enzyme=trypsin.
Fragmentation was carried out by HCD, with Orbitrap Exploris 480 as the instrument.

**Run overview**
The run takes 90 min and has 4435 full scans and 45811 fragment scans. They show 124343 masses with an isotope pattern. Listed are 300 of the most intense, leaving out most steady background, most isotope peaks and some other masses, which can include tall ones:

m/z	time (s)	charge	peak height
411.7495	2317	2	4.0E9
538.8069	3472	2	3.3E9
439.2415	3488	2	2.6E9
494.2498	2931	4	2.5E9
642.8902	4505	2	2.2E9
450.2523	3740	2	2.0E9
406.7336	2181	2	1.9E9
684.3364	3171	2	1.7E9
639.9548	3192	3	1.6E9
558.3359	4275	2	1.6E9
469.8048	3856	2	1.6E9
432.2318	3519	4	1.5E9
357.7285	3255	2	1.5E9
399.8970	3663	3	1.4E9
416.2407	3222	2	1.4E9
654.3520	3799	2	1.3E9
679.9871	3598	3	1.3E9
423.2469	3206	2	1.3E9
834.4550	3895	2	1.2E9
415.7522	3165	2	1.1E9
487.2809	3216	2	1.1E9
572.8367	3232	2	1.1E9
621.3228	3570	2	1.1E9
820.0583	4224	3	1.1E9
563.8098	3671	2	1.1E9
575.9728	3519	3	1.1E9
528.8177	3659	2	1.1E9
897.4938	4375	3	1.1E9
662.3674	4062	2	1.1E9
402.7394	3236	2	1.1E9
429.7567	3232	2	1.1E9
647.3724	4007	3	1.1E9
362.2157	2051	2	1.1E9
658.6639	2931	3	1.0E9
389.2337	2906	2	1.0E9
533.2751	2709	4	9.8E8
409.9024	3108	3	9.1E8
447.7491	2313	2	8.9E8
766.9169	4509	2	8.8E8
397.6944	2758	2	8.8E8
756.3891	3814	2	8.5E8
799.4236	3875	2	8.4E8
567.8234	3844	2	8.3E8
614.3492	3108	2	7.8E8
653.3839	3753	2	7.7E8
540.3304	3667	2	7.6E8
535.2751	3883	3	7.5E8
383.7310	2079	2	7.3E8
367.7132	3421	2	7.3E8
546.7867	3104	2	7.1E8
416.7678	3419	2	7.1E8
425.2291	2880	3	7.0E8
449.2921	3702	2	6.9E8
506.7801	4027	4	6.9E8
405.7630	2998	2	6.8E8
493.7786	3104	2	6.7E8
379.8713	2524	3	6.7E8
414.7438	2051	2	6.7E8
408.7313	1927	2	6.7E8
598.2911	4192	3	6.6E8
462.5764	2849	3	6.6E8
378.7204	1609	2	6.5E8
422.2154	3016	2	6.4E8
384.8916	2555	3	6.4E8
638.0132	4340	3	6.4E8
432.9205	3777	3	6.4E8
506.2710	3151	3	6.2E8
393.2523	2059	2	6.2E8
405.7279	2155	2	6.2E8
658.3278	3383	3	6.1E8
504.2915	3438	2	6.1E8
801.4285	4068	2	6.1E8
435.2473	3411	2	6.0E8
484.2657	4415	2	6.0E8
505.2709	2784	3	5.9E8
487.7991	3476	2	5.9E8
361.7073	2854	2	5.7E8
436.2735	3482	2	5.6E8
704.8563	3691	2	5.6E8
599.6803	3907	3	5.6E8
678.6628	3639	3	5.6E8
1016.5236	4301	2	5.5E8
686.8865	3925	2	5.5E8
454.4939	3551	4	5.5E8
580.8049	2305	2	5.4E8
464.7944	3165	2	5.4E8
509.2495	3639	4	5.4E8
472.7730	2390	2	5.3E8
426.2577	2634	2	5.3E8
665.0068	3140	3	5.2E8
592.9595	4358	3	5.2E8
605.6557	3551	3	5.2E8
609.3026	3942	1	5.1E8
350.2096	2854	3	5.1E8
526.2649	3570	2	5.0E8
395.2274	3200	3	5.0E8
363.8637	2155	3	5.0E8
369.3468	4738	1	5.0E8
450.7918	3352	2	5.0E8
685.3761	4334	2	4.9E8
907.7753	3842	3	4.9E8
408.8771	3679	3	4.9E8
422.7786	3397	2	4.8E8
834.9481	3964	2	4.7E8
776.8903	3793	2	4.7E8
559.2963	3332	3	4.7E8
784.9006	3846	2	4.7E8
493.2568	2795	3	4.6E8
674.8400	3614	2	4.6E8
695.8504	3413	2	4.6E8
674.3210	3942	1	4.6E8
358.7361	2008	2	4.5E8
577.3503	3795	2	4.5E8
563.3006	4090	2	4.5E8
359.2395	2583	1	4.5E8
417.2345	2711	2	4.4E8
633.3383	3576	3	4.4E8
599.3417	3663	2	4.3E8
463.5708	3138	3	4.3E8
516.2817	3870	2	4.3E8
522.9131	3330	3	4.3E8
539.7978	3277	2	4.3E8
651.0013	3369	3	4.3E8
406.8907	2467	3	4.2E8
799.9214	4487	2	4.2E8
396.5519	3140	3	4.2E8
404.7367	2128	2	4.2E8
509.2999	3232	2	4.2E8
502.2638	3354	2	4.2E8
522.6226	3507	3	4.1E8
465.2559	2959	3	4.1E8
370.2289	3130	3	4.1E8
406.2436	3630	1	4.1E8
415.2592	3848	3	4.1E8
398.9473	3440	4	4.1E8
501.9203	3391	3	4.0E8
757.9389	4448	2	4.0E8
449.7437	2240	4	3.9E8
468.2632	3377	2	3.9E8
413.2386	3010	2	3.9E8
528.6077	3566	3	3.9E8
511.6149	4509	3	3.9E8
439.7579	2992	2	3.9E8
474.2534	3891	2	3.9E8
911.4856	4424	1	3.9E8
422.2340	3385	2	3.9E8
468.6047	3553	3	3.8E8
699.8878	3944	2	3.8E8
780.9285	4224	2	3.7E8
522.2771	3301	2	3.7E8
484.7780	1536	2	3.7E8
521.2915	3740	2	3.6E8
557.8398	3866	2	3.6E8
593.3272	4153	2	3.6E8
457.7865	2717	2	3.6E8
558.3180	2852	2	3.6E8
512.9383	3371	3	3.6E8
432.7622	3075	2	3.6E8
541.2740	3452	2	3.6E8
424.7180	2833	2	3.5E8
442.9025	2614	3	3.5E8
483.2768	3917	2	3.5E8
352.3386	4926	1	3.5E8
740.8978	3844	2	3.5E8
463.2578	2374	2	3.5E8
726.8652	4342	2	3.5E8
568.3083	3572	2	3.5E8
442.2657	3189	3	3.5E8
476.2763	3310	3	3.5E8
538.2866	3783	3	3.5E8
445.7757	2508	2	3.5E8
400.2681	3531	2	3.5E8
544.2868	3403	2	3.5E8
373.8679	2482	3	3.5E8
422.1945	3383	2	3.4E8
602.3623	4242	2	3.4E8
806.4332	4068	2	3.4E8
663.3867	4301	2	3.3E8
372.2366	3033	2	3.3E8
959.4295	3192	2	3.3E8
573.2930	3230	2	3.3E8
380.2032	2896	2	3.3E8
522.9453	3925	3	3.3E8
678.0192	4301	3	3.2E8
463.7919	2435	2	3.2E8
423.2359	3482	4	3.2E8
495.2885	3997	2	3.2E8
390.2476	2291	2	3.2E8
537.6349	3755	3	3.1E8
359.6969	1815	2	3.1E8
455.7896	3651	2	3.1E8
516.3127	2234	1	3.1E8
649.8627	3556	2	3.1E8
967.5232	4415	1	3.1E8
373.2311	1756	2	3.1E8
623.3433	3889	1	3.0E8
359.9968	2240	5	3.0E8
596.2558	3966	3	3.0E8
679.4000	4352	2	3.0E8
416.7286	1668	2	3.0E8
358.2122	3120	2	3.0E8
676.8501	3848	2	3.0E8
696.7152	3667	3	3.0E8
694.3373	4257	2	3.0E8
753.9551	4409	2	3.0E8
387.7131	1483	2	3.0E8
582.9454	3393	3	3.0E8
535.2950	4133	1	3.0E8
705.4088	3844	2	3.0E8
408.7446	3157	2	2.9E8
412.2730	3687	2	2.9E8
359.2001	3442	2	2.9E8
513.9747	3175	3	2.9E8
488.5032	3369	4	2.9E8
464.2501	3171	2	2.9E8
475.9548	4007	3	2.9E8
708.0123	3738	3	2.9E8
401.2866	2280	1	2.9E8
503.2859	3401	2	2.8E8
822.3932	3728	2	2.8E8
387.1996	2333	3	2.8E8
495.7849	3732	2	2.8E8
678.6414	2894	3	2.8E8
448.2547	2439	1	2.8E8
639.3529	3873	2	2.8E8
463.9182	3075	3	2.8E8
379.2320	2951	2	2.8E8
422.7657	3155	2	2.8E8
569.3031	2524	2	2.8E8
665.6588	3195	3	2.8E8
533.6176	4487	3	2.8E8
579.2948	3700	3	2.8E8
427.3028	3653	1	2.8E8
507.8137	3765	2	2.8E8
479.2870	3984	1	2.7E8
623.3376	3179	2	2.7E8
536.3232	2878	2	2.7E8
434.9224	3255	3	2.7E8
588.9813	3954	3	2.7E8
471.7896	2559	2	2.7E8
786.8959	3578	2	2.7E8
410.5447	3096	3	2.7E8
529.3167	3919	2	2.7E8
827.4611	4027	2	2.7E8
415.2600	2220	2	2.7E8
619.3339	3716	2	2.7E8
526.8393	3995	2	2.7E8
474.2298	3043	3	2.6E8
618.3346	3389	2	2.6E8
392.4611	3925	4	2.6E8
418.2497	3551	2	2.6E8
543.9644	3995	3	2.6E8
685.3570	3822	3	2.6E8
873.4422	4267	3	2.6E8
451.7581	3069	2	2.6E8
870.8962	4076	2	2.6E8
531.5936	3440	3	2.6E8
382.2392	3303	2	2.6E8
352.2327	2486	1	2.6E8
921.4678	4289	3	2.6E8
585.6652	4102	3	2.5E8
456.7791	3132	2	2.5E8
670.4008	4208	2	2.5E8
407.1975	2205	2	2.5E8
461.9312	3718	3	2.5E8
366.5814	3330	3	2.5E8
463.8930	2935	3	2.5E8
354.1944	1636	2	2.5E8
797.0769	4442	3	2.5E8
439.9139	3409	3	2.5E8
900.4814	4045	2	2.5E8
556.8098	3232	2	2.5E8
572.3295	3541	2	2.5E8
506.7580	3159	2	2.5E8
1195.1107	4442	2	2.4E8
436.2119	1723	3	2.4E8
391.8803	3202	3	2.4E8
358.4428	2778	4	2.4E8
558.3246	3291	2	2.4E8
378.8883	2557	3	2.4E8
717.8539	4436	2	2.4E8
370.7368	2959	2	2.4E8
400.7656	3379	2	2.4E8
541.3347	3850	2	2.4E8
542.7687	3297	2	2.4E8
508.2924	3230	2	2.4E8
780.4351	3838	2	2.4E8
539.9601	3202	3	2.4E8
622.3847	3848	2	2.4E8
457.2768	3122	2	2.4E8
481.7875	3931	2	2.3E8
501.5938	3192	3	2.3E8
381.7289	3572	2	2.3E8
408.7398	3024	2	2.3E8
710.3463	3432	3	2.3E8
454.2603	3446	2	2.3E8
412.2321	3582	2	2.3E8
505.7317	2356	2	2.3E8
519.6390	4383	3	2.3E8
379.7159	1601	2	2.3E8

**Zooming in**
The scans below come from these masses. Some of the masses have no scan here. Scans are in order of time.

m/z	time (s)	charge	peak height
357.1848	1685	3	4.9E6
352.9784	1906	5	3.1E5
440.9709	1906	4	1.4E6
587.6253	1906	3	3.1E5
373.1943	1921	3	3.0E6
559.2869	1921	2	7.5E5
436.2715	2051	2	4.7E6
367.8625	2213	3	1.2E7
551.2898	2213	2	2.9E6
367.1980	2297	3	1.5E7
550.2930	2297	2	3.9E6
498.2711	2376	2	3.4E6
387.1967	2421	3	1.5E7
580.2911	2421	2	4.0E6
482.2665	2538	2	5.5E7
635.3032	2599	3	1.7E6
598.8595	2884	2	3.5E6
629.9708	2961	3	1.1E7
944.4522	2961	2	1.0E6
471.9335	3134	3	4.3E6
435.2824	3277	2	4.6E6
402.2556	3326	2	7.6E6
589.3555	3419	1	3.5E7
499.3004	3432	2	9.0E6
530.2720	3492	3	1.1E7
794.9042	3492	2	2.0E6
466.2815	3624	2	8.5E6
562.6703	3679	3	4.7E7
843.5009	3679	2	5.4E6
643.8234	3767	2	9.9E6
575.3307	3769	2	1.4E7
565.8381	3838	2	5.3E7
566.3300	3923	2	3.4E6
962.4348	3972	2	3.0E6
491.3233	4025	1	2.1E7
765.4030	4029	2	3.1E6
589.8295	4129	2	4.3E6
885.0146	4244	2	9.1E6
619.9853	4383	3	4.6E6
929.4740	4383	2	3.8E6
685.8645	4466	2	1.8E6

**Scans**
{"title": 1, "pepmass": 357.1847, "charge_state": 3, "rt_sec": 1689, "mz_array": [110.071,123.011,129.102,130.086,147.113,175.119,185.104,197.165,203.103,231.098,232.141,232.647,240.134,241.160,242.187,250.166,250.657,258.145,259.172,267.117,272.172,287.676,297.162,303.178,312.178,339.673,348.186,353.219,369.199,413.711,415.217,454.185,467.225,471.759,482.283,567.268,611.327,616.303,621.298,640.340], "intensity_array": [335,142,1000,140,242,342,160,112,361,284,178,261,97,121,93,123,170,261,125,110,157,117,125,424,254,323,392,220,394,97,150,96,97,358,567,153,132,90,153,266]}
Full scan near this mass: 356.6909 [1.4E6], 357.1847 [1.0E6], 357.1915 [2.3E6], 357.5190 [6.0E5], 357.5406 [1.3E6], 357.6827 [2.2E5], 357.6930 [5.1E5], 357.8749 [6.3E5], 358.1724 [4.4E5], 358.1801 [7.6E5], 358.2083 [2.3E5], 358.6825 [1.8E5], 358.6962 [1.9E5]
Potential peptides:
  SGVGDKVN(+0.98)HR (very low)
Peak annotations: 175.119: y1, 312.178: y2, 413.711: y7++, 110.071: imm. H

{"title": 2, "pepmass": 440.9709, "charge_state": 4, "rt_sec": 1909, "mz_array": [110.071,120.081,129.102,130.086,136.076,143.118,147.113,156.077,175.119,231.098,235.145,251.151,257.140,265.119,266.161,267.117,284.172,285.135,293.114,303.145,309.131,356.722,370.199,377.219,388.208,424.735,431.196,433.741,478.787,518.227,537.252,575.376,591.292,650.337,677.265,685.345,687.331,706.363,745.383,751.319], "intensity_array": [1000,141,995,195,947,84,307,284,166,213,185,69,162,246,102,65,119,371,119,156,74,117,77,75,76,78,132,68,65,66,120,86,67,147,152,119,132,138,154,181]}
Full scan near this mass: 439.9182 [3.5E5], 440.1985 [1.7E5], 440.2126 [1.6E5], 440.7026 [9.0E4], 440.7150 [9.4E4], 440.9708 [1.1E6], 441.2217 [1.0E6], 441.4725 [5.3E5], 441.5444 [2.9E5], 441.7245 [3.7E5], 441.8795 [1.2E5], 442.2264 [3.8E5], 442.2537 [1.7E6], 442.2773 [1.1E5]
Potential peptides:
  VYEYKDEKGDIHHK (fairly high)
Peak annotations: 147.113: y1, 284.172: y2, 706.363: y6, 685.345: y11++, 129.102: y1-H2O, 130.086: y1-NH3, 266.161: y2-H2O, 235.145: a2, 388.208: IHH internal, 110.071: imm. H, 136.076: imm. Y

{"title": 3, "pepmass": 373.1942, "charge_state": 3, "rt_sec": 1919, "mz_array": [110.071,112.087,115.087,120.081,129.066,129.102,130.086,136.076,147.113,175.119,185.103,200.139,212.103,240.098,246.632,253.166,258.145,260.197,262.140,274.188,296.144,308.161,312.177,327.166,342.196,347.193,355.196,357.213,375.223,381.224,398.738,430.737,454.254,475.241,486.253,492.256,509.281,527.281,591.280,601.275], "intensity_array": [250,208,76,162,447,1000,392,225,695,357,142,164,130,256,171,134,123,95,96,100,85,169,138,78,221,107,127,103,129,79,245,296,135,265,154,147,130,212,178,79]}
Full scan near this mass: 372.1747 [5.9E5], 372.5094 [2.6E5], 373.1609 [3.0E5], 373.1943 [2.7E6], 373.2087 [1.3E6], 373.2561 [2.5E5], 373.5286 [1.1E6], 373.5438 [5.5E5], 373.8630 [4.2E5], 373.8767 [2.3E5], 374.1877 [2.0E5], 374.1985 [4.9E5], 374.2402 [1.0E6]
Potential peptides:
  EQLRPM(+15.99)AEK (high)
Peak annotations: 147.113: y1, 347.193: y3, 591.280: y5, 296.144: y5++, 430.737: y7++, 129.102: y1-H2O, 130.086: y1-NH3, 258.145: y2-H2O, 527.281: y5-CH4SO, 398.738: y7-CH4SO++, 486.253: y8-NH3++, 240.098: b2-H2O, 509.281: b4-H2O, 112.087: imm. R-NH3

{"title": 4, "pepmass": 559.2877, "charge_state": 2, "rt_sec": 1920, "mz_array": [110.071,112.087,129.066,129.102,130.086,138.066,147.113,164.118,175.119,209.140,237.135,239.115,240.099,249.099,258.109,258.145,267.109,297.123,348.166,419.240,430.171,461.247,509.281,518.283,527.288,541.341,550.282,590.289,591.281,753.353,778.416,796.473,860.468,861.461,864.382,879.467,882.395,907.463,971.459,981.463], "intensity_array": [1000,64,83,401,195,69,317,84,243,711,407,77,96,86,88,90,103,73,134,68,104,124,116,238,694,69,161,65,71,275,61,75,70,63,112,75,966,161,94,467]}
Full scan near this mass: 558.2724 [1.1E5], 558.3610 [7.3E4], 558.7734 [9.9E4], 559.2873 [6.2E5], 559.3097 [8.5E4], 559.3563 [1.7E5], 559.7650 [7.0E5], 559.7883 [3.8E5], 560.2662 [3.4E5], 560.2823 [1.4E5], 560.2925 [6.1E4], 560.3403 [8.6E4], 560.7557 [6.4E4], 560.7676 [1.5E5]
Potential peptides:
  EQLRPM(+15.99)AEK (fairly high)
Peak annotations: 147.113: y1, 591.281: y5, 860.468: y7, 258.109: b2, 527.288: b4, 971.459: b8, 129.102: y1-H2O, 130.086: y1-NH3, 258.145: y2-H2O, 796.473: y7-CH4SO, 240.099: b2-H2O, 509.281: b4-H2O, 778.416: b7-CH4SO, 907.463: b8-CH4SO, 550.282: parent-H2O++, 112.087: imm. R-NH3

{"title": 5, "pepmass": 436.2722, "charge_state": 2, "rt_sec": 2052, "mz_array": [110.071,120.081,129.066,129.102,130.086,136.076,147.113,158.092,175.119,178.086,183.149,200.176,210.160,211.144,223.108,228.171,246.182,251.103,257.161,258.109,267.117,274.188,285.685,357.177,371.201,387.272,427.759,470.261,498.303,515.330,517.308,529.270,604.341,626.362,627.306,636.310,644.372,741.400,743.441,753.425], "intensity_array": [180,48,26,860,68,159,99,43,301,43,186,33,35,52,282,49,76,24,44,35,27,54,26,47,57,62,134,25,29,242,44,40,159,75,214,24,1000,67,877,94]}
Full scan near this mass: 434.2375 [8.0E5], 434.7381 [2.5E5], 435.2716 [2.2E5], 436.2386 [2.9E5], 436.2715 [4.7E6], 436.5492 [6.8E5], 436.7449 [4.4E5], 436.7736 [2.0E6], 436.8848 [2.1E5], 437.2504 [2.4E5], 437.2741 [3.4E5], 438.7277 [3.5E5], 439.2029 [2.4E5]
Potential peptides:
  KVEQIVR (high)
Peak annotations: 175.119: y1, 274.188: y2, 387.272: y3, 515.330: y4, 644.372: y5, 743.441: y6, 228.171: b2, 158.092: y1-NH3, 257.161: y2-NH3, 498.303: y4-NH3, 626.362: y5-H2O, 210.160: b2-H2O, 211.144: b2-NH3, 200.176: a2, 427.759: parent-NH3++, 258.109: EQ internal, 357.177: VEQ internal, 470.261: VEQI internal

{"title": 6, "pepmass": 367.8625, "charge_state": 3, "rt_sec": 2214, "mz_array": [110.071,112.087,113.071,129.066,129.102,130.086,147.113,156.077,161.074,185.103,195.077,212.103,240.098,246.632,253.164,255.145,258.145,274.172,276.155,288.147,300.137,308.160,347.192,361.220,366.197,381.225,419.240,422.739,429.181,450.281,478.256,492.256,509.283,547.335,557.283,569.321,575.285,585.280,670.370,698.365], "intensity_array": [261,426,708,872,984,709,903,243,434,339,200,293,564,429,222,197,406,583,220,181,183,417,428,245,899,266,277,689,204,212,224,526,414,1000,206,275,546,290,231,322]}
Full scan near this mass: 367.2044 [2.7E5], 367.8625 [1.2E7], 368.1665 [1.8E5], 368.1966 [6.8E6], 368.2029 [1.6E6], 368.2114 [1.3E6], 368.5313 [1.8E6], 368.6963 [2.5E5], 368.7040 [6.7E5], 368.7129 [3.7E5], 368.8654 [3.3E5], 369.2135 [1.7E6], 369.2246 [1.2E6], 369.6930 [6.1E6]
Against scan 3, this peptide measures about 16.00 Da lighter. Shared peaks include scan 3's y1 and y3. Moved by the same mass, divided by the ion's charge: that scan's y5 to 575.285, y5++ to 288.147, y7++ to 422.739.
Potential peptides:
  EQLRPMAEK (high)
Peak annotations: 147.113: y1, 276.155: y2, 347.192: y3, 575.285: y5, 288.147: y5++, 366.197: y6++, 422.739: y7++, 129.102: y1-H2O, 130.086: y1-NH3, 258.145: y2-H2O, 478.256: y8-NH3++, 240.098: b2-H2O, 509.283: b4-H2O, 255.145: b4-H2O++, 300.137: PMA internal, 429.181: PMAE internal, 112.087: imm. R-NH3

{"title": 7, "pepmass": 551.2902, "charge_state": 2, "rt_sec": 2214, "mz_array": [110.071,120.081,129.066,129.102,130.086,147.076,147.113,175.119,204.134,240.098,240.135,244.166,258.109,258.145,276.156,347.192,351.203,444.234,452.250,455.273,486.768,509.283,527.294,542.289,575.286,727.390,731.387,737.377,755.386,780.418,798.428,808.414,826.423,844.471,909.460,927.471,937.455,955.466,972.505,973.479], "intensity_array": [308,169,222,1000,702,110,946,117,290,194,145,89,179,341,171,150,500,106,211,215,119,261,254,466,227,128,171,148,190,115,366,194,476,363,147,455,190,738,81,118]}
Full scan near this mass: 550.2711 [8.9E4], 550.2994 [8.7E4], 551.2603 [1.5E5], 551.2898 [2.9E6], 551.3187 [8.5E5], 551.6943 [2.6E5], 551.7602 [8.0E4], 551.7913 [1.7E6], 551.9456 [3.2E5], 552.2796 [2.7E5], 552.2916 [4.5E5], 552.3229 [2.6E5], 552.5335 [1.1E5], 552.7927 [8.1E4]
Same neutral mass as scan 6, in a different charge state and at about the same time. The peaks in common include scan 6's y1, y2, y3 and y5.
Potential peptides:
  EQLRPMAEK (high)
Peak annotations: 147.113: y1, 276.156: y2, 347.192: y3, 575.286: y5, 731.387: y6, 844.471: y7, 486.768: y8++, 258.109: b2, 527.294: b4, 755.386: b6, 826.423: b7, 955.466: b8, 129.102: y1-H2O, 130.086: y1-NH3, 258.145: y2-H2O, 240.098: b2-H2O, 509.283: b4-H2O, 737.377: b6-H2O, 808.414: b7-H2O, 937.455: b8-H2O, 727.390: a6, 798.428: a7, 927.471: a8, 542.289: parent-H2O++

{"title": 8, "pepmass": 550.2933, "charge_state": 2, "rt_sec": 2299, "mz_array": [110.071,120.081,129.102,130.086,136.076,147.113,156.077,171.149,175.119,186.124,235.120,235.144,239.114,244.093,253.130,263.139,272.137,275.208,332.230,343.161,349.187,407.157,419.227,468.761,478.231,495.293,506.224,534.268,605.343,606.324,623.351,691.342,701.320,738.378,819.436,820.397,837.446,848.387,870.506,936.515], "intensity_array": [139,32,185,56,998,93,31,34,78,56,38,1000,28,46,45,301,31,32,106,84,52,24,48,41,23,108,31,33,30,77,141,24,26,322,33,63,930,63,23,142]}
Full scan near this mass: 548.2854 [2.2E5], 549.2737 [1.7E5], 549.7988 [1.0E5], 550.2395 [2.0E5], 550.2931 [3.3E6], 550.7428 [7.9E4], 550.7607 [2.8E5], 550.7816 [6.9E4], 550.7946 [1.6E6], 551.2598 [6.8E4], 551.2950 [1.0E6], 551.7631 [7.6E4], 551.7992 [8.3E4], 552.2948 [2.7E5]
Potential peptides:
  YVVDQYGKK (high)
Peak annotations: 147.113: y1, 275.208: y2, 332.230: y3, 495.293: y4, 623.351: y5, 738.378: y6, 837.446: y7, 419.227: y7++, 936.515: y8, 468.761: y8++, 263.139: b2, 129.102: y1-H2O, 130.086: y1-NH3, 606.324: y5-NH3, 819.436: y7-H2O, 235.144: a2, 186.124: GK internal, 244.093: DQ internal, 343.161: VDQ internal, 349.187: YGK internal, 407.157: DQY internal, 506.224: VDQY internal, 136.076: imm. Y

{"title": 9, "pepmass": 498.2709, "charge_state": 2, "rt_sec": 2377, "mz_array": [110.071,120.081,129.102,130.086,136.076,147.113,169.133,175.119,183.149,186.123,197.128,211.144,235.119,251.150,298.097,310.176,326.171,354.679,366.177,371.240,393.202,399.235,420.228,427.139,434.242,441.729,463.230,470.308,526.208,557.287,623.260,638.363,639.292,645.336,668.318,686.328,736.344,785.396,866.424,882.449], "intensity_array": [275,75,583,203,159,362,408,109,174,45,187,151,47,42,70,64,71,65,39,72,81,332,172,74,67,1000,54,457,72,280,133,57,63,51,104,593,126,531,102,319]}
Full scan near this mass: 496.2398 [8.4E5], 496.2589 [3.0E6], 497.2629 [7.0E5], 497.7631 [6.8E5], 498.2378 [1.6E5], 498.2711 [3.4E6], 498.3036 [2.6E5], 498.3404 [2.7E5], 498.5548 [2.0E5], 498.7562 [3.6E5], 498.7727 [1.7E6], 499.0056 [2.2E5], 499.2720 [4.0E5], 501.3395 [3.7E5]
Potential peptides:
  LPVEHC(+57.02)IK (high)
Peak annotations: 147.113: y1, 420.228: y3, 557.287: y4, 686.328: y5, 785.396: y6, 393.202: y6++, 882.449: y7, 441.729: y7++, 211.144: b2, 736.344: b6, 129.102: y1-H2O, 130.086: y1-NH3, 668.318: y5-H2O, 183.149: a2, 169.133: PV-CO internal, 197.128: PV internal, 298.097: HC(+57.02) internal, 326.171: PVE internal, 366.177: VEH internal, 427.139: EHC(+57.02) internal, 463.230: PVEH internal, 526.208: VEHC(+57.02) internal, 623.260: PVEHC(+57.02) internal, 110.071: imm. H

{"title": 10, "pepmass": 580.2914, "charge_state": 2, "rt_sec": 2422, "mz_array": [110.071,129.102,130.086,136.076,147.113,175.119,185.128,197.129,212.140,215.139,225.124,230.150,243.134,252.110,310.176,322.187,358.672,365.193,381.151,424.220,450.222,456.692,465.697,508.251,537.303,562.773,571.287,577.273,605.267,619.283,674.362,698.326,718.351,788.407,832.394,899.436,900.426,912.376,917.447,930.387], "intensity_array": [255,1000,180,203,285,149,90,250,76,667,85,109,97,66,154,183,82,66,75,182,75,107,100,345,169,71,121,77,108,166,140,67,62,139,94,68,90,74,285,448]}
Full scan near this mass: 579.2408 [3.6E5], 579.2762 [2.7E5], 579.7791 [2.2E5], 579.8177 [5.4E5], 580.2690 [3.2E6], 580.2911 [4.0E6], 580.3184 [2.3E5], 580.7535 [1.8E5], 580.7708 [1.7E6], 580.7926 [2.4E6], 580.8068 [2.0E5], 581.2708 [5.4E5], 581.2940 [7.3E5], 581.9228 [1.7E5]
Potential peptides:
  EIENHLNYK (high)
Peak annotations: 147.113: y1, 310.176: y2, 424.220: y3, 537.303: y4, 674.362: y5, 788.407: y6, 917.447: y7, 243.134: b2, 129.102: y1-H2O, 130.086: y1-NH3, 899.436: y7-H2O, 900.426: y7-NH3, 450.222: y7-H2O++, 225.124: b2-H2O, 605.267: b5-H2O, 718.351: b6-H2O, 832.394: b7-H2O, 215.139: a2, 571.287: parent-H2O++, 252.110: NH internal, 365.193: NHL internal, 381.151: ENH internal, 110.071: imm. H, 136.076: imm. Y

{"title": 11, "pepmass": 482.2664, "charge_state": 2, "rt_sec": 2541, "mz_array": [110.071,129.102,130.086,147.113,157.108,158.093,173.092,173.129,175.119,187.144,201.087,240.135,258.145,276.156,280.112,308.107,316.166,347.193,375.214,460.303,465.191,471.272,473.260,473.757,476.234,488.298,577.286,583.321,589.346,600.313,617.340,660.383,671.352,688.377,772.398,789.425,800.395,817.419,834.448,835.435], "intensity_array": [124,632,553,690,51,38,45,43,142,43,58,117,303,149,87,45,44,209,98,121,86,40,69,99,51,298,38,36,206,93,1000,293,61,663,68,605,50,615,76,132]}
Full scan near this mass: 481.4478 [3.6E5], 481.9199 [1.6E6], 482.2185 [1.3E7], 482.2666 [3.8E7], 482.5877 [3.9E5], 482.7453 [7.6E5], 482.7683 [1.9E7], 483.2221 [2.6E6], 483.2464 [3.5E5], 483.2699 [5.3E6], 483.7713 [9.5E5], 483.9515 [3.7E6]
Potential peptides:
  RFAIEAEK (high)
Peak annotations: 147.113: y1, 276.156: y2, 347.193: y3, 476.234: y4, 375.214: b3, 488.298: b4, 617.340: b5, 688.377: b6, 817.419: b7, 129.102: y1-H2O, 130.086: y1-NH3, 258.145: y2-H2O, 471.272: b4-NH3, 600.313: b5-NH3, 671.352: b6-NH3, 800.395: b7-NH3, 460.303: a4, 589.346: a5, 660.383: a6, 789.425: a7, 473.260: parent-H2O++, 473.757: parent-NH3++, 173.092: EA-CO internal, 201.087: EA internal

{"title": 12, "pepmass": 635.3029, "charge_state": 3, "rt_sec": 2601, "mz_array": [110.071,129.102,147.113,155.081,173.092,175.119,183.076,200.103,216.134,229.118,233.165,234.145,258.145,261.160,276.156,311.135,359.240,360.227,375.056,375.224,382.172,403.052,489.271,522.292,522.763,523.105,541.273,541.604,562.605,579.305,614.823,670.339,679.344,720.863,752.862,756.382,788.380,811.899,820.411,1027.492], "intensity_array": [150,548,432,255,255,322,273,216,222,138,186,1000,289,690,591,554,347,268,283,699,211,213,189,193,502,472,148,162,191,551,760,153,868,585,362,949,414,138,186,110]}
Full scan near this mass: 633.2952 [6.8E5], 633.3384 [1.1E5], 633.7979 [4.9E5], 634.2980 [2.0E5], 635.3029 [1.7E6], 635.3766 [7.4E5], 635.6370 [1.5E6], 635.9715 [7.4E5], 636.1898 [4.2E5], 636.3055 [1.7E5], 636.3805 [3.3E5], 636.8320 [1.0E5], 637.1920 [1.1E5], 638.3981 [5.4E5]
Potential peptides:
  EAQAM(+15.99)EALGNNREDLAR (high)
Peak annotations: 175.119: y1, 359.240: y3, 522.763: y9++, 579.305: y10++, 614.823: y11++, 679.344: y12++, 752.862: y13++, 788.380: y14++, 1027.492: y9-NH3, 670.339: y12-H2O++, 720.863: y13-CH4SO++, 756.382: y14-CH4SO++, 183.076: b2-H2O, 311.135: b3-H2O, 382.172: b4-H2O, 173.092: a2

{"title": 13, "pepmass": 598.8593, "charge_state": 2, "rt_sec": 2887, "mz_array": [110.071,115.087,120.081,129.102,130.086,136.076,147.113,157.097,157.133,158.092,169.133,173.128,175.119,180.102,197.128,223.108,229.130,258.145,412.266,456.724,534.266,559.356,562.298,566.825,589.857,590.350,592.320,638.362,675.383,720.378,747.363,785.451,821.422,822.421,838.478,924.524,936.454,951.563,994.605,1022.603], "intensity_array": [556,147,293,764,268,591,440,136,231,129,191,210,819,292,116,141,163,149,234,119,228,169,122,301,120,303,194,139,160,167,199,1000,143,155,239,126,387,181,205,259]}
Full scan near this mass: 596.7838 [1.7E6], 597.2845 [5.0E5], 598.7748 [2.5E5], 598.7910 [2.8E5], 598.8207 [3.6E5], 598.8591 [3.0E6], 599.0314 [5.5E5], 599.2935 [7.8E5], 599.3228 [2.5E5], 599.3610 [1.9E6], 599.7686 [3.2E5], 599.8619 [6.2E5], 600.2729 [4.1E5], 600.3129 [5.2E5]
Potential peptides:
  ETRLPGAILAR (medium)
Peak annotations: 175.119: y1, 838.478: b8, 951.563: b9, 1022.603: b10, 158.092: y1-NH3, 229.130: y2-NH3, 994.605: a10, 589.857: parent-H2O++, 590.350: parent-NH3++

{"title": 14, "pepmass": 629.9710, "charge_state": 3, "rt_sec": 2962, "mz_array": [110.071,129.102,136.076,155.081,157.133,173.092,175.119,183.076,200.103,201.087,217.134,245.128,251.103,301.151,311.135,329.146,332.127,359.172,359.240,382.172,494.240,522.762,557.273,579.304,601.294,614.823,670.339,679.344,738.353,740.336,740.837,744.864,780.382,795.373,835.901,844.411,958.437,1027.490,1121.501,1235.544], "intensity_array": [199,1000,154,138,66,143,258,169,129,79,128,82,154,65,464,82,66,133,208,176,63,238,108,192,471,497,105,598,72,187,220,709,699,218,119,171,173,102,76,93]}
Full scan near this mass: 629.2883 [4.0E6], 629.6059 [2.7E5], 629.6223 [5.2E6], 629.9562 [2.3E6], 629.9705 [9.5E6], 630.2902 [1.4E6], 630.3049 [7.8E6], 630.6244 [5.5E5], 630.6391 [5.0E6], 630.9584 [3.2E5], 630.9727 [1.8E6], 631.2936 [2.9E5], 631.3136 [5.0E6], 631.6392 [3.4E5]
Against scan 12, this peptide measures about 16.00 Da lighter. Recurring here: that scan's y1, y3, y9++, y10++, y11++ and y12++. Shifted by that mass, divided by the ion's charge: that scan's y13++ to 744.864, y14++ to 780.382.
Potential peptides:
  EAQAMEALGNNREDLAR (high)
Peak annotations: 175.119: y1, 359.240: y3, 522.762: y9++, 579.304: y10++, 614.823: y11++, 679.344: y12++, 744.864: y13++, 780.382: y14++, 844.411: y15++, 201.087: b2, 329.146: b3, 1027.490: y9-NH3, 670.339: y12-H2O++, 835.901: y15-NH3++, 183.076: b2-H2O, 311.135: b3-H2O, 382.172: b4-H2O, 173.092: a2, 301.151: a3, 200.103: AQ internal, 332.127: AME internal
Apparently also in the isolation window: DYKPFNYYGHPEAER/3 at m/z 629.29, with 601.294: y5, 738.353: y6, 795.373: y7, 958.437: y8, 1121.501: y9, 1235.544: y10

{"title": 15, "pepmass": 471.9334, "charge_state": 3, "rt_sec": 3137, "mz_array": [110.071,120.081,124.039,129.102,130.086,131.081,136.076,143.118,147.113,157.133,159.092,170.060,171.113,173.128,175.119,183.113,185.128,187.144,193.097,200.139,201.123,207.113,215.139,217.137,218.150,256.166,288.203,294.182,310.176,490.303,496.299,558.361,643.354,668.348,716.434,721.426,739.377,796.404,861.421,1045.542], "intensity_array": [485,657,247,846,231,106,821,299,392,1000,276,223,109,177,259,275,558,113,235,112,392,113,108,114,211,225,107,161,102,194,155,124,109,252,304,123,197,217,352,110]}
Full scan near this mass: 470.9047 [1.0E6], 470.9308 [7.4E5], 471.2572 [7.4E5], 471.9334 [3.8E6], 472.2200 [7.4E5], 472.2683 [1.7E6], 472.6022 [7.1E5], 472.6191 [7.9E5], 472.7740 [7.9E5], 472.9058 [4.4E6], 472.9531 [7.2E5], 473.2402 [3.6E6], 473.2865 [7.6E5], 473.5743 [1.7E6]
Potential peptides:
  ALAIAIGTAHGQYK (fairly high)
Peak annotations: 147.113: y1, 310.176: y2, 861.421: y8, 1045.542: y10, 185.128: b2, 256.166: b3, 129.102: y1-H2O, 130.086: y1-NH3, 157.133: a2, 110.071: imm. H, 136.076: imm. Y

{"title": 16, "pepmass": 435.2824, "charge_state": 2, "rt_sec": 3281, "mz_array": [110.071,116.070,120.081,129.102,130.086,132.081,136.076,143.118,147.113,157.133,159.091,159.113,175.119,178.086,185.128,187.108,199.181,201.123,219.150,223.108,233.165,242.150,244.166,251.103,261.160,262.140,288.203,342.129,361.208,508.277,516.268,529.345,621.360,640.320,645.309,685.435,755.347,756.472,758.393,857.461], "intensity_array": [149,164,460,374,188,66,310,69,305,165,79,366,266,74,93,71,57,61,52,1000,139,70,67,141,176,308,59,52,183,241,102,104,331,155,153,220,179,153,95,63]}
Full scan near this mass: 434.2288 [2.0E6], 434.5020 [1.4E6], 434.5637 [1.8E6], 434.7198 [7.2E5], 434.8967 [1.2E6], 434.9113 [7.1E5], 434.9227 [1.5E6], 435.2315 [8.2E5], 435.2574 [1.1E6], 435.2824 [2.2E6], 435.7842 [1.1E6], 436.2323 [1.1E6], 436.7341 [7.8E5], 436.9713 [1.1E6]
Potential peptides:
  IAGVIAGIR (high)
Peak annotations: 175.119: y1, 288.203: y2, 529.345: y5, 685.435: y7, 756.472: y8, 185.128: b2, 242.150: b3, 157.133: a2

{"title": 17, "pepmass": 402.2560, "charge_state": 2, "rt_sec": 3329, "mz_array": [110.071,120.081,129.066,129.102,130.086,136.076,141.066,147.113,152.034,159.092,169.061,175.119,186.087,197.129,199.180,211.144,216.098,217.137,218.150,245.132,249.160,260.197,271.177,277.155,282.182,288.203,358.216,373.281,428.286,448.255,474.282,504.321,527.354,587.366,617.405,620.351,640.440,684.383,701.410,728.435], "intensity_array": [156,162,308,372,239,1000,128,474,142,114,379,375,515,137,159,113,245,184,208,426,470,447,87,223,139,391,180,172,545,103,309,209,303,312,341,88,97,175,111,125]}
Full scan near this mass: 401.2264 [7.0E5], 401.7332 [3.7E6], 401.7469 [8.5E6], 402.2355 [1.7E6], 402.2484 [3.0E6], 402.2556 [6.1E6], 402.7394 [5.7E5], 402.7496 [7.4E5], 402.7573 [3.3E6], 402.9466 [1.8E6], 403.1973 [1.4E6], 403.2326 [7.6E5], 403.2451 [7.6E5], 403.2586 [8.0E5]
Potential peptides:
  YLVPLAK (high)
Peak annotations: 147.113: y1, 218.150: y2, 428.286: y4, 527.354: y5, 640.440: y6, 277.155: b2, 129.102: y1-H2O, 130.086: y1-NH3, 358.216: b3-H2O, 249.160: a2, 282.182: PLA internal, 136.076: imm. Y

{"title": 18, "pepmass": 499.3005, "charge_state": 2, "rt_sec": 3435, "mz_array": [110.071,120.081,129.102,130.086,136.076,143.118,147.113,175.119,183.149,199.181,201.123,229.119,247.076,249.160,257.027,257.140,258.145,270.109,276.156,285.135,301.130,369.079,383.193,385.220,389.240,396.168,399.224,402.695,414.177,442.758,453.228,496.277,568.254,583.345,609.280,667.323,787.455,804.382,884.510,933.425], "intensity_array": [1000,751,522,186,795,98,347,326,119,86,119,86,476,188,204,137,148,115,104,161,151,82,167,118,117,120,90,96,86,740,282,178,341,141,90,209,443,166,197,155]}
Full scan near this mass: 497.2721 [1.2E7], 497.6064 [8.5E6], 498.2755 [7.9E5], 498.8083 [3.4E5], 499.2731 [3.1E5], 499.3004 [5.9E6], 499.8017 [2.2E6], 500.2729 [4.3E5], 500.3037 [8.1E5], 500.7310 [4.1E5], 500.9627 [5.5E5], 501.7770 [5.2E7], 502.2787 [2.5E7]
Potential peptides:
  LPGDIIIEK (high)
Peak annotations: 147.113: y1, 276.156: y2, 389.240: y3, 787.455: y7, 884.510: y8, 442.758: y8++, 383.193: b4, 496.277: b5, 129.102: y1-H2O, 130.086: y1-NH3, 258.145: y2-H2O, 183.149: a2, 270.109: PGD internal, 399.224: GDII internal

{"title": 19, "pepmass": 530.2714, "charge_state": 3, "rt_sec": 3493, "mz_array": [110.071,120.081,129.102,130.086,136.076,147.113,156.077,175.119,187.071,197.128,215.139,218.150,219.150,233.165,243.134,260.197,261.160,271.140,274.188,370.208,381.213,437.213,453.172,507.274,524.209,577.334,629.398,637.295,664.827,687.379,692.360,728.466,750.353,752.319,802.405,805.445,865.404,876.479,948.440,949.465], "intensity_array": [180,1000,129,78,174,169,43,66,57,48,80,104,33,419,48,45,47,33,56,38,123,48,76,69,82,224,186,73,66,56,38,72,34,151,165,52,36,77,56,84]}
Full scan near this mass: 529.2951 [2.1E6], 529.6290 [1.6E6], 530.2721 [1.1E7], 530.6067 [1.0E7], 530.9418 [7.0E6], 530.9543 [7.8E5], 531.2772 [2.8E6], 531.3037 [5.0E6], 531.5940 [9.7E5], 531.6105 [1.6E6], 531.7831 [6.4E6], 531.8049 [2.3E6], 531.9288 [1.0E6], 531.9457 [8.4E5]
Potential peptides:
  FIDAEHALDPVYAK (high)
Peak annotations: 147.113: y1, 218.150: y2, 381.213: y3, 577.334: y5, 692.360: y6, 805.445: y7, 876.479: y8, 507.274: y9++, 664.827: y12++, 261.160: b2, 129.102: y1-H2O, 130.086: y1-NH3, 233.165: a2, 187.071: DA internal, 197.128: PV internal, 437.213: HALD internal, 453.172: DAEH internal, 110.071: imm. H, 120.081: imm. F, 136.076: imm. Y

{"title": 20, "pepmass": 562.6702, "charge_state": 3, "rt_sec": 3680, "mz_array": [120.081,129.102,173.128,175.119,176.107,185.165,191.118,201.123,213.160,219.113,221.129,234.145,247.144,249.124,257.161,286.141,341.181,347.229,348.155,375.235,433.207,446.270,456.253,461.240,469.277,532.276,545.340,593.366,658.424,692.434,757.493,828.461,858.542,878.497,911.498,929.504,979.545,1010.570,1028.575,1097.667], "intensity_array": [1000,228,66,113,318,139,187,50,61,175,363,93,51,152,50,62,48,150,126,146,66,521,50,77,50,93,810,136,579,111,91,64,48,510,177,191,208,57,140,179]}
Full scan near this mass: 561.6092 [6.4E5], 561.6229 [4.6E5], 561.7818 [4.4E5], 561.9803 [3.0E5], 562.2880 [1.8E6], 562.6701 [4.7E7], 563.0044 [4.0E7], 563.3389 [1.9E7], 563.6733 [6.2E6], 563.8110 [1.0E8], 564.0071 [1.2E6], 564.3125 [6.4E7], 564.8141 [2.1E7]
Potential peptides:
  FAELKPAATVIVATVR (high)
Peak annotations: 175.119: y1, 375.235: y3, 446.270: y4, 545.340: y5, 658.424: y6, 757.493: y7, 858.542: y8, 1097.667: y11, 219.113: b2, 348.155: b3, 461.240: b4, 828.461: b8, 929.504: b9, 1028.575: b10, 257.161: y2-NH3, 911.498: b9-H2O, 456.253: b9-H2O++, 1010.570: b10-H2O, 191.118: a2, 173.128: TV-CO internal, 185.165: VI-CO internal, 201.123: TV internal, 213.160: VI internal, 341.181: PAAT internal, 120.081: imm. F

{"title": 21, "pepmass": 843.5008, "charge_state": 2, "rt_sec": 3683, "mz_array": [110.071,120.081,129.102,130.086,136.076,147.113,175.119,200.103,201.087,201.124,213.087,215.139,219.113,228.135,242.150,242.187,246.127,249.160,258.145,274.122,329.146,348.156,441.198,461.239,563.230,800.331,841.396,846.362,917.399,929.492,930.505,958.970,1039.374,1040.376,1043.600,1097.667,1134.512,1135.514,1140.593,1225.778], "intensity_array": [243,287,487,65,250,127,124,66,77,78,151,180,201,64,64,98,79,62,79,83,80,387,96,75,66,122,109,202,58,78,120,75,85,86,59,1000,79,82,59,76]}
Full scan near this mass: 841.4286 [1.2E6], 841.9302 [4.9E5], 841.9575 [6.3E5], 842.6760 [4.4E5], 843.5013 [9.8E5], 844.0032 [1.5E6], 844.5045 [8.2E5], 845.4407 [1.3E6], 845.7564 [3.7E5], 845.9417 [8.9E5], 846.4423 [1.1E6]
Same neutral mass as scan 20, in a different charge state and at about the same time. The peaks in common include that scan's b2, b3, b4, y1 and y11.
Potential peptides:
  FAELKPAATVIVATVR (fairly high)
Peak annotations: 175.119: y1, 1097.667: y11, 219.113: b2, 348.156: b3, 461.239: b4, 120.081: imm. F

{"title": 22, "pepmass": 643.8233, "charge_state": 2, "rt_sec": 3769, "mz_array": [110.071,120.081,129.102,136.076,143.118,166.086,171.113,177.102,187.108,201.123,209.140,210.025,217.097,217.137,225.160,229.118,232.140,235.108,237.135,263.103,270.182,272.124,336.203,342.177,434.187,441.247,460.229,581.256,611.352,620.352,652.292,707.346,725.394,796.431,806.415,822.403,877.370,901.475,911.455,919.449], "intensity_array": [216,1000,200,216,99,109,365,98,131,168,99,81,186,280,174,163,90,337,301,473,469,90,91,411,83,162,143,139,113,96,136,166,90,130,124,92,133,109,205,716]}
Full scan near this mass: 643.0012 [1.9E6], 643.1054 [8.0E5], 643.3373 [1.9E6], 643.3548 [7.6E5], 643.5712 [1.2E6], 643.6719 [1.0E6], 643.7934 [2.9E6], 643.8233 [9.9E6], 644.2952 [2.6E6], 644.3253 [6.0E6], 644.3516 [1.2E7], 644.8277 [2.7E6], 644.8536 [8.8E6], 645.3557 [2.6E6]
Potential peptides:
  FDIDANGIVHVS (high)
Peak annotations: 342.177: y3, 441.247: y4, 611.352: y6, 725.394: y7, 796.431: y8, 911.455: y9, 263.103: b2, 187.108: y2-H2O, 235.108: a2, 270.182: GIV internal, 336.203: VHV internal, 110.071: imm. H, 120.081: imm. F

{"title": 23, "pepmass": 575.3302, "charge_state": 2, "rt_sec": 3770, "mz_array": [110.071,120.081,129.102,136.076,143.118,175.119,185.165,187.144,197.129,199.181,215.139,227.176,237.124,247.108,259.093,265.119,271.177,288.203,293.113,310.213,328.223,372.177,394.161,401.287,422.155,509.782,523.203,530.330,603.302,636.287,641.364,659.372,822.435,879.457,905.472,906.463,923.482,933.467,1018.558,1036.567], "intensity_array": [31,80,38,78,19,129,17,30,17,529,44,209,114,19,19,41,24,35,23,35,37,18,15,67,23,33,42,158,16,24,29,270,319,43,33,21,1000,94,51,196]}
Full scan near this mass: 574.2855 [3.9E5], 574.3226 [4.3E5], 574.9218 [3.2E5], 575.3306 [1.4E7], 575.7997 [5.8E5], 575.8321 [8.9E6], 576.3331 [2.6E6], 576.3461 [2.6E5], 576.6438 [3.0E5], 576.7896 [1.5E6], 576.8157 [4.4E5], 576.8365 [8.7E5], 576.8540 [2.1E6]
Potential peptides:
  ILTYEEILR (high)
Peak annotations: 175.119: y1, 288.203: y2, 401.287: y3, 530.330: y4, 659.372: y5, 822.435: y6, 923.482: y7, 1036.567: y8, 227.176: b2, 328.223: b3, 271.177: y2-NH3, 641.364: y5-H2O, 905.472: y7-H2O, 906.463: y7-NH3, 1018.558: y8-H2O, 509.782: y8-H2O++, 310.213: b3-H2O, 199.181: a2, 187.144: LT-CO internal, 197.129: LT-H2O internal, 215.139: LT internal, 237.124: TY-CO internal, 247.108: TY-H2O internal, 259.093: EE internal, 265.119: TY internal, 293.113: YE internal, 372.177: EEI internal, 394.161: TYE internal, 422.155: YEE internal, 523.203: TYEE internal, 136.076: imm. Y

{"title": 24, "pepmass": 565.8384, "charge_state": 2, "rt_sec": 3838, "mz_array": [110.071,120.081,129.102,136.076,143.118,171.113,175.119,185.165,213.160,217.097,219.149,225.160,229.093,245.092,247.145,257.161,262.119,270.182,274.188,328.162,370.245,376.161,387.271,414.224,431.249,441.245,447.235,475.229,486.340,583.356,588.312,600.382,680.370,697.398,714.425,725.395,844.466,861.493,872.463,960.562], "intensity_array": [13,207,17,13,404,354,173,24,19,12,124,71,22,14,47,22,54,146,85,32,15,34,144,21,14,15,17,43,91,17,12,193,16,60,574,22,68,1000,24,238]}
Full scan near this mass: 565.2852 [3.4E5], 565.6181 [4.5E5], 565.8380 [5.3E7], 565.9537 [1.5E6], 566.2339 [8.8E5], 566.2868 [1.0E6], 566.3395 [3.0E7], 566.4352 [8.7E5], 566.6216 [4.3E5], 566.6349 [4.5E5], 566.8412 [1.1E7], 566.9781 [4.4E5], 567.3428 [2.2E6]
Potential peptides:
  GLVFNNVLVR (high)
Peak annotations: 175.119: y1, 274.188: y2, 387.271: y3, 486.340: y4, 600.382: y5, 714.425: y6, 861.493: y7, 431.249: y7++, 960.562: y8, 171.113: b2, 270.182: b3, 257.161: y2-NH3, 370.245: y3-NH3, 583.356: y5-NH3, 697.398: y6-NH3, 844.466: y7-NH3, 143.118: a2, 185.165: LV-CO internal, 213.160: LV internal, 219.149: VF-CO internal, 229.093: NN internal, 247.145: VF internal, 262.119: FN internal, 328.162: NNV internal, 376.161: FNN internal, 441.245: NNVL internal, 475.229: VFNN internal, 120.081: imm. F

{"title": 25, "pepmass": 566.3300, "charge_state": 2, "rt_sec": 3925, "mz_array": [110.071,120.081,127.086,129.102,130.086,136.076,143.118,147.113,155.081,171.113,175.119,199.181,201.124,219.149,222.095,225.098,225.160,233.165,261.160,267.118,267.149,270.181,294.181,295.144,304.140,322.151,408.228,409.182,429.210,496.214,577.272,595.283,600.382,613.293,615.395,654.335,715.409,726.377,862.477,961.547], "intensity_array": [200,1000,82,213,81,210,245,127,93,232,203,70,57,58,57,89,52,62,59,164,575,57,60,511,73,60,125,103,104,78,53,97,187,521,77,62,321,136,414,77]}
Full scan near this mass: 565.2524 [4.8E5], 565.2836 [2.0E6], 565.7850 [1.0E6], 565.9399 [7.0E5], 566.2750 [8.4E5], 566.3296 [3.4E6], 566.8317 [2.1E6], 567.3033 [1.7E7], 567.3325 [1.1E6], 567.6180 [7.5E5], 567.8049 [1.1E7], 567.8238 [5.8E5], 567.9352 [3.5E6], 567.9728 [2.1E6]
Relative to scan 24, the neutral mass is about 0.98 Da heavier. Recurring here: scan 24's b2, b3, y1 and y5. Moved by the same mass: that scan's y6 to 715.409, y7 to 862.477, y8 to 961.547.
Potential peptides:
  GLVFN(+0.98)NVLVR (high)
Peak annotations: 175.119: y1, 600.382: y5, 715.409: y6, 862.477: y7, 961.547: y8, 171.113: b2, 270.181: b3, 143.118: a2, 120.081: imm. F

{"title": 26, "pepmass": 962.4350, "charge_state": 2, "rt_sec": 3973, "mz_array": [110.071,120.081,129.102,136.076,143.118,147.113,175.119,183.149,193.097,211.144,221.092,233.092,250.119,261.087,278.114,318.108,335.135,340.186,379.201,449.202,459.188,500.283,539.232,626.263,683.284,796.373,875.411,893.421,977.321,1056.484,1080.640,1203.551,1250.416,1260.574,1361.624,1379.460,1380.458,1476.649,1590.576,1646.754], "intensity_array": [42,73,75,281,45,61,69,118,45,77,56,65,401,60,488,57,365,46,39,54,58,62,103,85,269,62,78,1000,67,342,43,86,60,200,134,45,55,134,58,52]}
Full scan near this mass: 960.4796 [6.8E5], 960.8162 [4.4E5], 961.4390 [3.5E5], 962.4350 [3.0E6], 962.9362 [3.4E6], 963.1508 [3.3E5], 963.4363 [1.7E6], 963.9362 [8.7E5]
Potential peptides:
  NYGLDTGFYPLGSC(+57.02)TMK (high)
Peak annotations: 147.113: y1, 379.201: y3, 539.232: y4, 626.263: y5, 683.284: y6, 796.373: y7, 893.421: y8, 1056.484: y9, 1203.551: y10, 1260.574: y11, 1361.624: y12, 1476.649: y13, 1646.754: y15, 278.114: b2, 335.135: b3, 129.102: y1-H2O, 875.411: y8-H2O, 261.087: b2-NH3, 318.108: b3-NH3, 250.119: a2, 183.149: PL-CO internal, 193.097: YG-CO internal, 211.144: PL internal, 221.092: YG internal, 449.202: YGLD internal, 120.081: imm. F, 136.076: imm. Y

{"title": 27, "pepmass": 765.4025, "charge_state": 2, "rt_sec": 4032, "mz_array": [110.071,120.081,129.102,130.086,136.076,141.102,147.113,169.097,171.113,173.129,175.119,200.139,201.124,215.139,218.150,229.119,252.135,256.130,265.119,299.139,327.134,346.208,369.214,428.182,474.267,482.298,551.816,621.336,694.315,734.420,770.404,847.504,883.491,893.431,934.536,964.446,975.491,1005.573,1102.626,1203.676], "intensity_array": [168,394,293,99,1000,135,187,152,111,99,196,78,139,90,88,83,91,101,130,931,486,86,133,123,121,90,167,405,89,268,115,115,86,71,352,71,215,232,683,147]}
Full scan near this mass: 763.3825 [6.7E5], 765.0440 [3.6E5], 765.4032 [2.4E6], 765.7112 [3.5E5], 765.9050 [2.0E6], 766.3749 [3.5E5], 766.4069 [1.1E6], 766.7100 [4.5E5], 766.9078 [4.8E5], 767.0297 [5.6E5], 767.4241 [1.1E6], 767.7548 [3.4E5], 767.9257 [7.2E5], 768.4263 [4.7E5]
Potential peptides:
  YYTPASLIFQQAK (high)
Peak annotations: 147.113: y1, 218.150: y2, 346.208: y3, 474.267: y4, 621.336: y5, 734.420: y6, 847.504: y7, 934.536: y8, 1005.573: y9, 1102.626: y10, 551.816: y10++, 1203.676: y11, 327.134: b2, 428.182: b3, 129.102: y1-H2O, 130.086: y1-NH3, 200.139: y2-H2O, 201.124: y2-NH3, 299.139: a2, 141.102: PA-CO internal, 169.097: PA internal, 256.130: PAS internal, 265.119: YT internal, 369.214: PASL internal, 482.298: PASLI internal, 120.081: imm. F, 136.076: imm. Y

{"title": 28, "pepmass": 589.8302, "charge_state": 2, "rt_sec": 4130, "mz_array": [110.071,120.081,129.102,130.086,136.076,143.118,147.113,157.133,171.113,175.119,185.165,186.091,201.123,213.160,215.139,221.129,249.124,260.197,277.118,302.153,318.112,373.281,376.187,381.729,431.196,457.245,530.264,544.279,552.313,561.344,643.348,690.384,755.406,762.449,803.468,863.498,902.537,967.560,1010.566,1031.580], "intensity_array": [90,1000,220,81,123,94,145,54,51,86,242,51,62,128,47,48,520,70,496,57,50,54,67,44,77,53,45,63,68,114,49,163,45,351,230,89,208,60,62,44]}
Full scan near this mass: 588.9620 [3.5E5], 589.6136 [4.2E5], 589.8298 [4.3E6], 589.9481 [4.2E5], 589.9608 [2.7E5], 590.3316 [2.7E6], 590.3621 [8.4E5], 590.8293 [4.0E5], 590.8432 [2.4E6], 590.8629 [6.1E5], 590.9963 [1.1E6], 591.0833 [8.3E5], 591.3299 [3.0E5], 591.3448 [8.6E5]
Potential peptides:
  FEVLEGMLIK (high)
Peak annotations: 147.113: y1, 260.197: y2, 373.281: y3, 561.344: y5, 690.384: y6, 803.468: y7, 902.537: y8, 1031.580: y9, 277.118: b2, 376.187: b3, 129.102: y1-H2O, 130.086: y1-NH3, 249.124: a2, 185.165: VL-CO internal, 213.160: VL internal, 302.153: GML internal, 318.112: EGM internal, 431.196: LEGM internal, 120.081: imm. F

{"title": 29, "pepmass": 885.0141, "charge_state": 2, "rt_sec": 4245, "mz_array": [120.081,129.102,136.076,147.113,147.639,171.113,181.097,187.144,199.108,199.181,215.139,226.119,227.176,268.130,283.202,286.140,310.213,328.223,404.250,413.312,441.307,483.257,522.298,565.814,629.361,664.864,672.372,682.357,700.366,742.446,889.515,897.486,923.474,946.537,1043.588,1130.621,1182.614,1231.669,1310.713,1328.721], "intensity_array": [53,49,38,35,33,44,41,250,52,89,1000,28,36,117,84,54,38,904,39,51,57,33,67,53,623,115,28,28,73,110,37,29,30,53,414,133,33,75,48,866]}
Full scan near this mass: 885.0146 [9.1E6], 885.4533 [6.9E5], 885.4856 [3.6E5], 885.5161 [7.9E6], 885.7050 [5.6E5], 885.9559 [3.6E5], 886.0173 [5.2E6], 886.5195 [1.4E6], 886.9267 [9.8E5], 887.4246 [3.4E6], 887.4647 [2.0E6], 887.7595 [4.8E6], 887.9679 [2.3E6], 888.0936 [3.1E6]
Potential peptides:
  TLLIPTSPGFLPQTGVK (high)
Peak annotations: 147.113: y1, 404.250: y4, 629.361: y6, 742.446: y7, 889.515: y8, 946.537: y9, 1043.588: y10, 522.298: y10++, 1130.621: y11, 565.814: y11++, 1231.669: y12, 1328.721: y13, 664.864: y13++, 215.139: b2, 328.223: b3, 441.307: b4, 129.102: y1-H2O, 1310.713: y13-H2O, 310.213: b3-H2O, 187.144: a2, 413.312: a4, 171.113: PT-CO internal, 181.097: PT-H2O internal, 199.108: PT internal, 199.181: LL-CO internal, 226.119: PQ internal, 227.176: LL internal, 268.130: PTS-H2O internal, 286.140: PTS internal, 483.257: PQTGV internal, 120.081: imm. F

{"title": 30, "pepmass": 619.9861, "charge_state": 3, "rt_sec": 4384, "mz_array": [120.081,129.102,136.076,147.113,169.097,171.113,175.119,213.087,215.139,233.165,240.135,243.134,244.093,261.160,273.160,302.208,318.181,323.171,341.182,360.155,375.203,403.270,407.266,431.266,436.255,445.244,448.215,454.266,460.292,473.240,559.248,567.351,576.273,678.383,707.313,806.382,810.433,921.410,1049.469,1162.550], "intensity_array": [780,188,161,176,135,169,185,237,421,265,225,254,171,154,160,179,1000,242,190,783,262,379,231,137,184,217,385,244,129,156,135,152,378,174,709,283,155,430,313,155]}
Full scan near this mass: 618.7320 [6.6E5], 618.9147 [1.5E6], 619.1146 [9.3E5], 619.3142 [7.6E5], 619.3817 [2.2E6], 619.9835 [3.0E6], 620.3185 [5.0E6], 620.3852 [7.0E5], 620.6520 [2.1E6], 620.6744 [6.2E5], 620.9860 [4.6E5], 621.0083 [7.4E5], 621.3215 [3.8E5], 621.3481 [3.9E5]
Potential peptides:
  IEPAATIIQDVMQGSER (high)
Peak annotations: 175.119: y1, 448.215: y4, 576.273: y5, 707.313: y6, 806.382: y7, 921.410: y8, 1049.469: y9, 1162.550: y10, 243.134: b2, 559.248: y5-NH3, 678.383: b7-H2O, 215.139: a2, 240.135: PAA internal, 341.182: PAAT internal, 454.266: PAATI internal, 567.351: PAATII internal

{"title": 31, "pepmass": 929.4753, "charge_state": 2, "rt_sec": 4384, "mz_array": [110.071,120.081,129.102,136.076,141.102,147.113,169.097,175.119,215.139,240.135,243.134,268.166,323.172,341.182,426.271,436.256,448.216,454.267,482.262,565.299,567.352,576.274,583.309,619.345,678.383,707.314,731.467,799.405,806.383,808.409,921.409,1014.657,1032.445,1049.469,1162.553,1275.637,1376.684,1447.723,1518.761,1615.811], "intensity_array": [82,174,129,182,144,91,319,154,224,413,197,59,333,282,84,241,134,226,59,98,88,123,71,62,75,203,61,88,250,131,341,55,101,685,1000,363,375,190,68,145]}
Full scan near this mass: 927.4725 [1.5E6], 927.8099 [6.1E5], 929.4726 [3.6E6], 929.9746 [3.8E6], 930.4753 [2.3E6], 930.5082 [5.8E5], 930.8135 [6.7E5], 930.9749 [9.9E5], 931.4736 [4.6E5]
The same neutral mass as scan 30, in a different charge state and at about the same time. Shared peaks include scan 30's y1, y4, y5, y6, y7, y8, y9 and y10.
Potential peptides:
  IEPAATIIQDVMQGSER (high)
Peak annotations: 175.119: y1, 448.216: y4, 576.274: y5, 707.314: y6, 806.383: y7, 921.409: y8, 1049.469: y9, 1162.553: y10, 1275.637: y11, 1376.684: y12, 1447.723: y13, 1518.761: y14, 1615.811: y15, 808.409: y15++, 243.134: b2, 482.262: b5, 583.309: b6, 1032.445: y9-NH3, 799.405: y15-H2O++, 565.299: b6-H2O, 678.383: b7-H2O, 215.139: a2, 454.267: a5, 141.102: PA-CO internal, 169.097: PA internal, 240.135: PAA internal, 341.182: PAAT internal, 567.352: PAATII internal

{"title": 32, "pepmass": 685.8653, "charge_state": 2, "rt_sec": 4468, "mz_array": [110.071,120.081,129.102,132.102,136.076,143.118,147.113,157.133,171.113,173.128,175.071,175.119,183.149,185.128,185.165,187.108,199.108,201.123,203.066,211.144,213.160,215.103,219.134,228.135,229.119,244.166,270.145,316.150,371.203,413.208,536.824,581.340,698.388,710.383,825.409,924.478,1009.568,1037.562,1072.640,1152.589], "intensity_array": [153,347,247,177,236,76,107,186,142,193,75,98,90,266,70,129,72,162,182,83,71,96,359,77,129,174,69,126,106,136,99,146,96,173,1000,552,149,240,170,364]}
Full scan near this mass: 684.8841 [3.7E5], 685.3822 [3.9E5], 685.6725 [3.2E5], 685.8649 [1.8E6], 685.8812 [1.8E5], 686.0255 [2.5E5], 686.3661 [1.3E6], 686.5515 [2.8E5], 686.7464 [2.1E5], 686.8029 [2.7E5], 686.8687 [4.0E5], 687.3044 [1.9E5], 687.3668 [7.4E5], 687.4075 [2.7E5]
Potential peptides:
  VRDPIEDVLDSI (high)
Peak annotations: 132.102: y1, 219.134: y2, 371.203: b3, 581.340: b5, 710.383: b6, 825.409: b7, 413.208: b7++, 924.478: b8, 1037.562: b9, 1152.589: b10, 201.123: y2-H2O, 316.150: y3-H2O, 1009.568: a9, 175.071: DS-CO internal, 183.149: PI-CO internal, 185.165: VL-CO internal, 187.108: DV-CO internal, 203.066: DS internal, 211.144: PI internal, 213.160: VL internal, 215.103: DV internal, 229.119: LD internal

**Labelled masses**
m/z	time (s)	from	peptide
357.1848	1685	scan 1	SGVGDKVN(+0.98)HR (only a guess)
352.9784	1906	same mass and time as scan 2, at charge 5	VYEYKDEKGDIHHK
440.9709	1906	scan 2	VYEYKDEKGDIHHK
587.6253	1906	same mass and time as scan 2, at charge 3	VYEYKDEKGDIHHK
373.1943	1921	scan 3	EQLRPM(+15.99)AEK
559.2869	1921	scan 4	EQLRPM(+15.99)AEK
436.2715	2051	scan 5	KVEQIVR
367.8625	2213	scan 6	EQLRPMAEK
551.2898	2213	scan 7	EQLRPMAEK
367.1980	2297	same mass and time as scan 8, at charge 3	YVVDQYGKK
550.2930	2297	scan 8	YVVDQYGKK
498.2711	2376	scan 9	LPVEHC(+57.02)IK
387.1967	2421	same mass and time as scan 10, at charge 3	EIENHLNYK
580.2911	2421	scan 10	EIENHLNYK
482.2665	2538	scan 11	RFAIEAEK
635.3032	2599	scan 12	EAQAM(+15.99)EALGNNREDLAR
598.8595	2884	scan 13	ETRLPGAILAR (uncertain)
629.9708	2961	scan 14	EAQAMEALGNNREDLAR
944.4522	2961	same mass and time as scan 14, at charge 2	EAQAMEALGNNREDLAR
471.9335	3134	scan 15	ALAIAIGTAHGQYK
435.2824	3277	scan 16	IAGVIAGIR
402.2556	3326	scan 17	YLVPLAK
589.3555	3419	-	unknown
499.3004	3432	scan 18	LPGDIIIEK
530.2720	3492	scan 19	FIDAEHALDPVYAK
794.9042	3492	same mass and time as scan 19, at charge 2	FIDAEHALDPVYAK
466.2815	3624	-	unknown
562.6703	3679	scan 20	FAELKPAATVIVATVR
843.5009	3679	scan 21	FAELKPAATVIVATVR
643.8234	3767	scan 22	FDIDANGIVHVS
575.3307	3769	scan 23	ILTYEEILR
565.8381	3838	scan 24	GLVFNNVLVR
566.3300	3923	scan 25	GLVFN(+0.98)NVLVR
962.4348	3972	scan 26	NYGLDTGFYPLGSC(+57.02)TMK
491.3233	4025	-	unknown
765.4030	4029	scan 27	YYTPASLIFQQAK
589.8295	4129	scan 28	FEVLEGMLIK
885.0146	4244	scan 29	TLLIPTSPGFLPQTGVK
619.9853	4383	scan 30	IEPAATIIQDVMQGSER
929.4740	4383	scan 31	IEPAATIIQDVMQGSER
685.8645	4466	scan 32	VRDPIEDVLDSI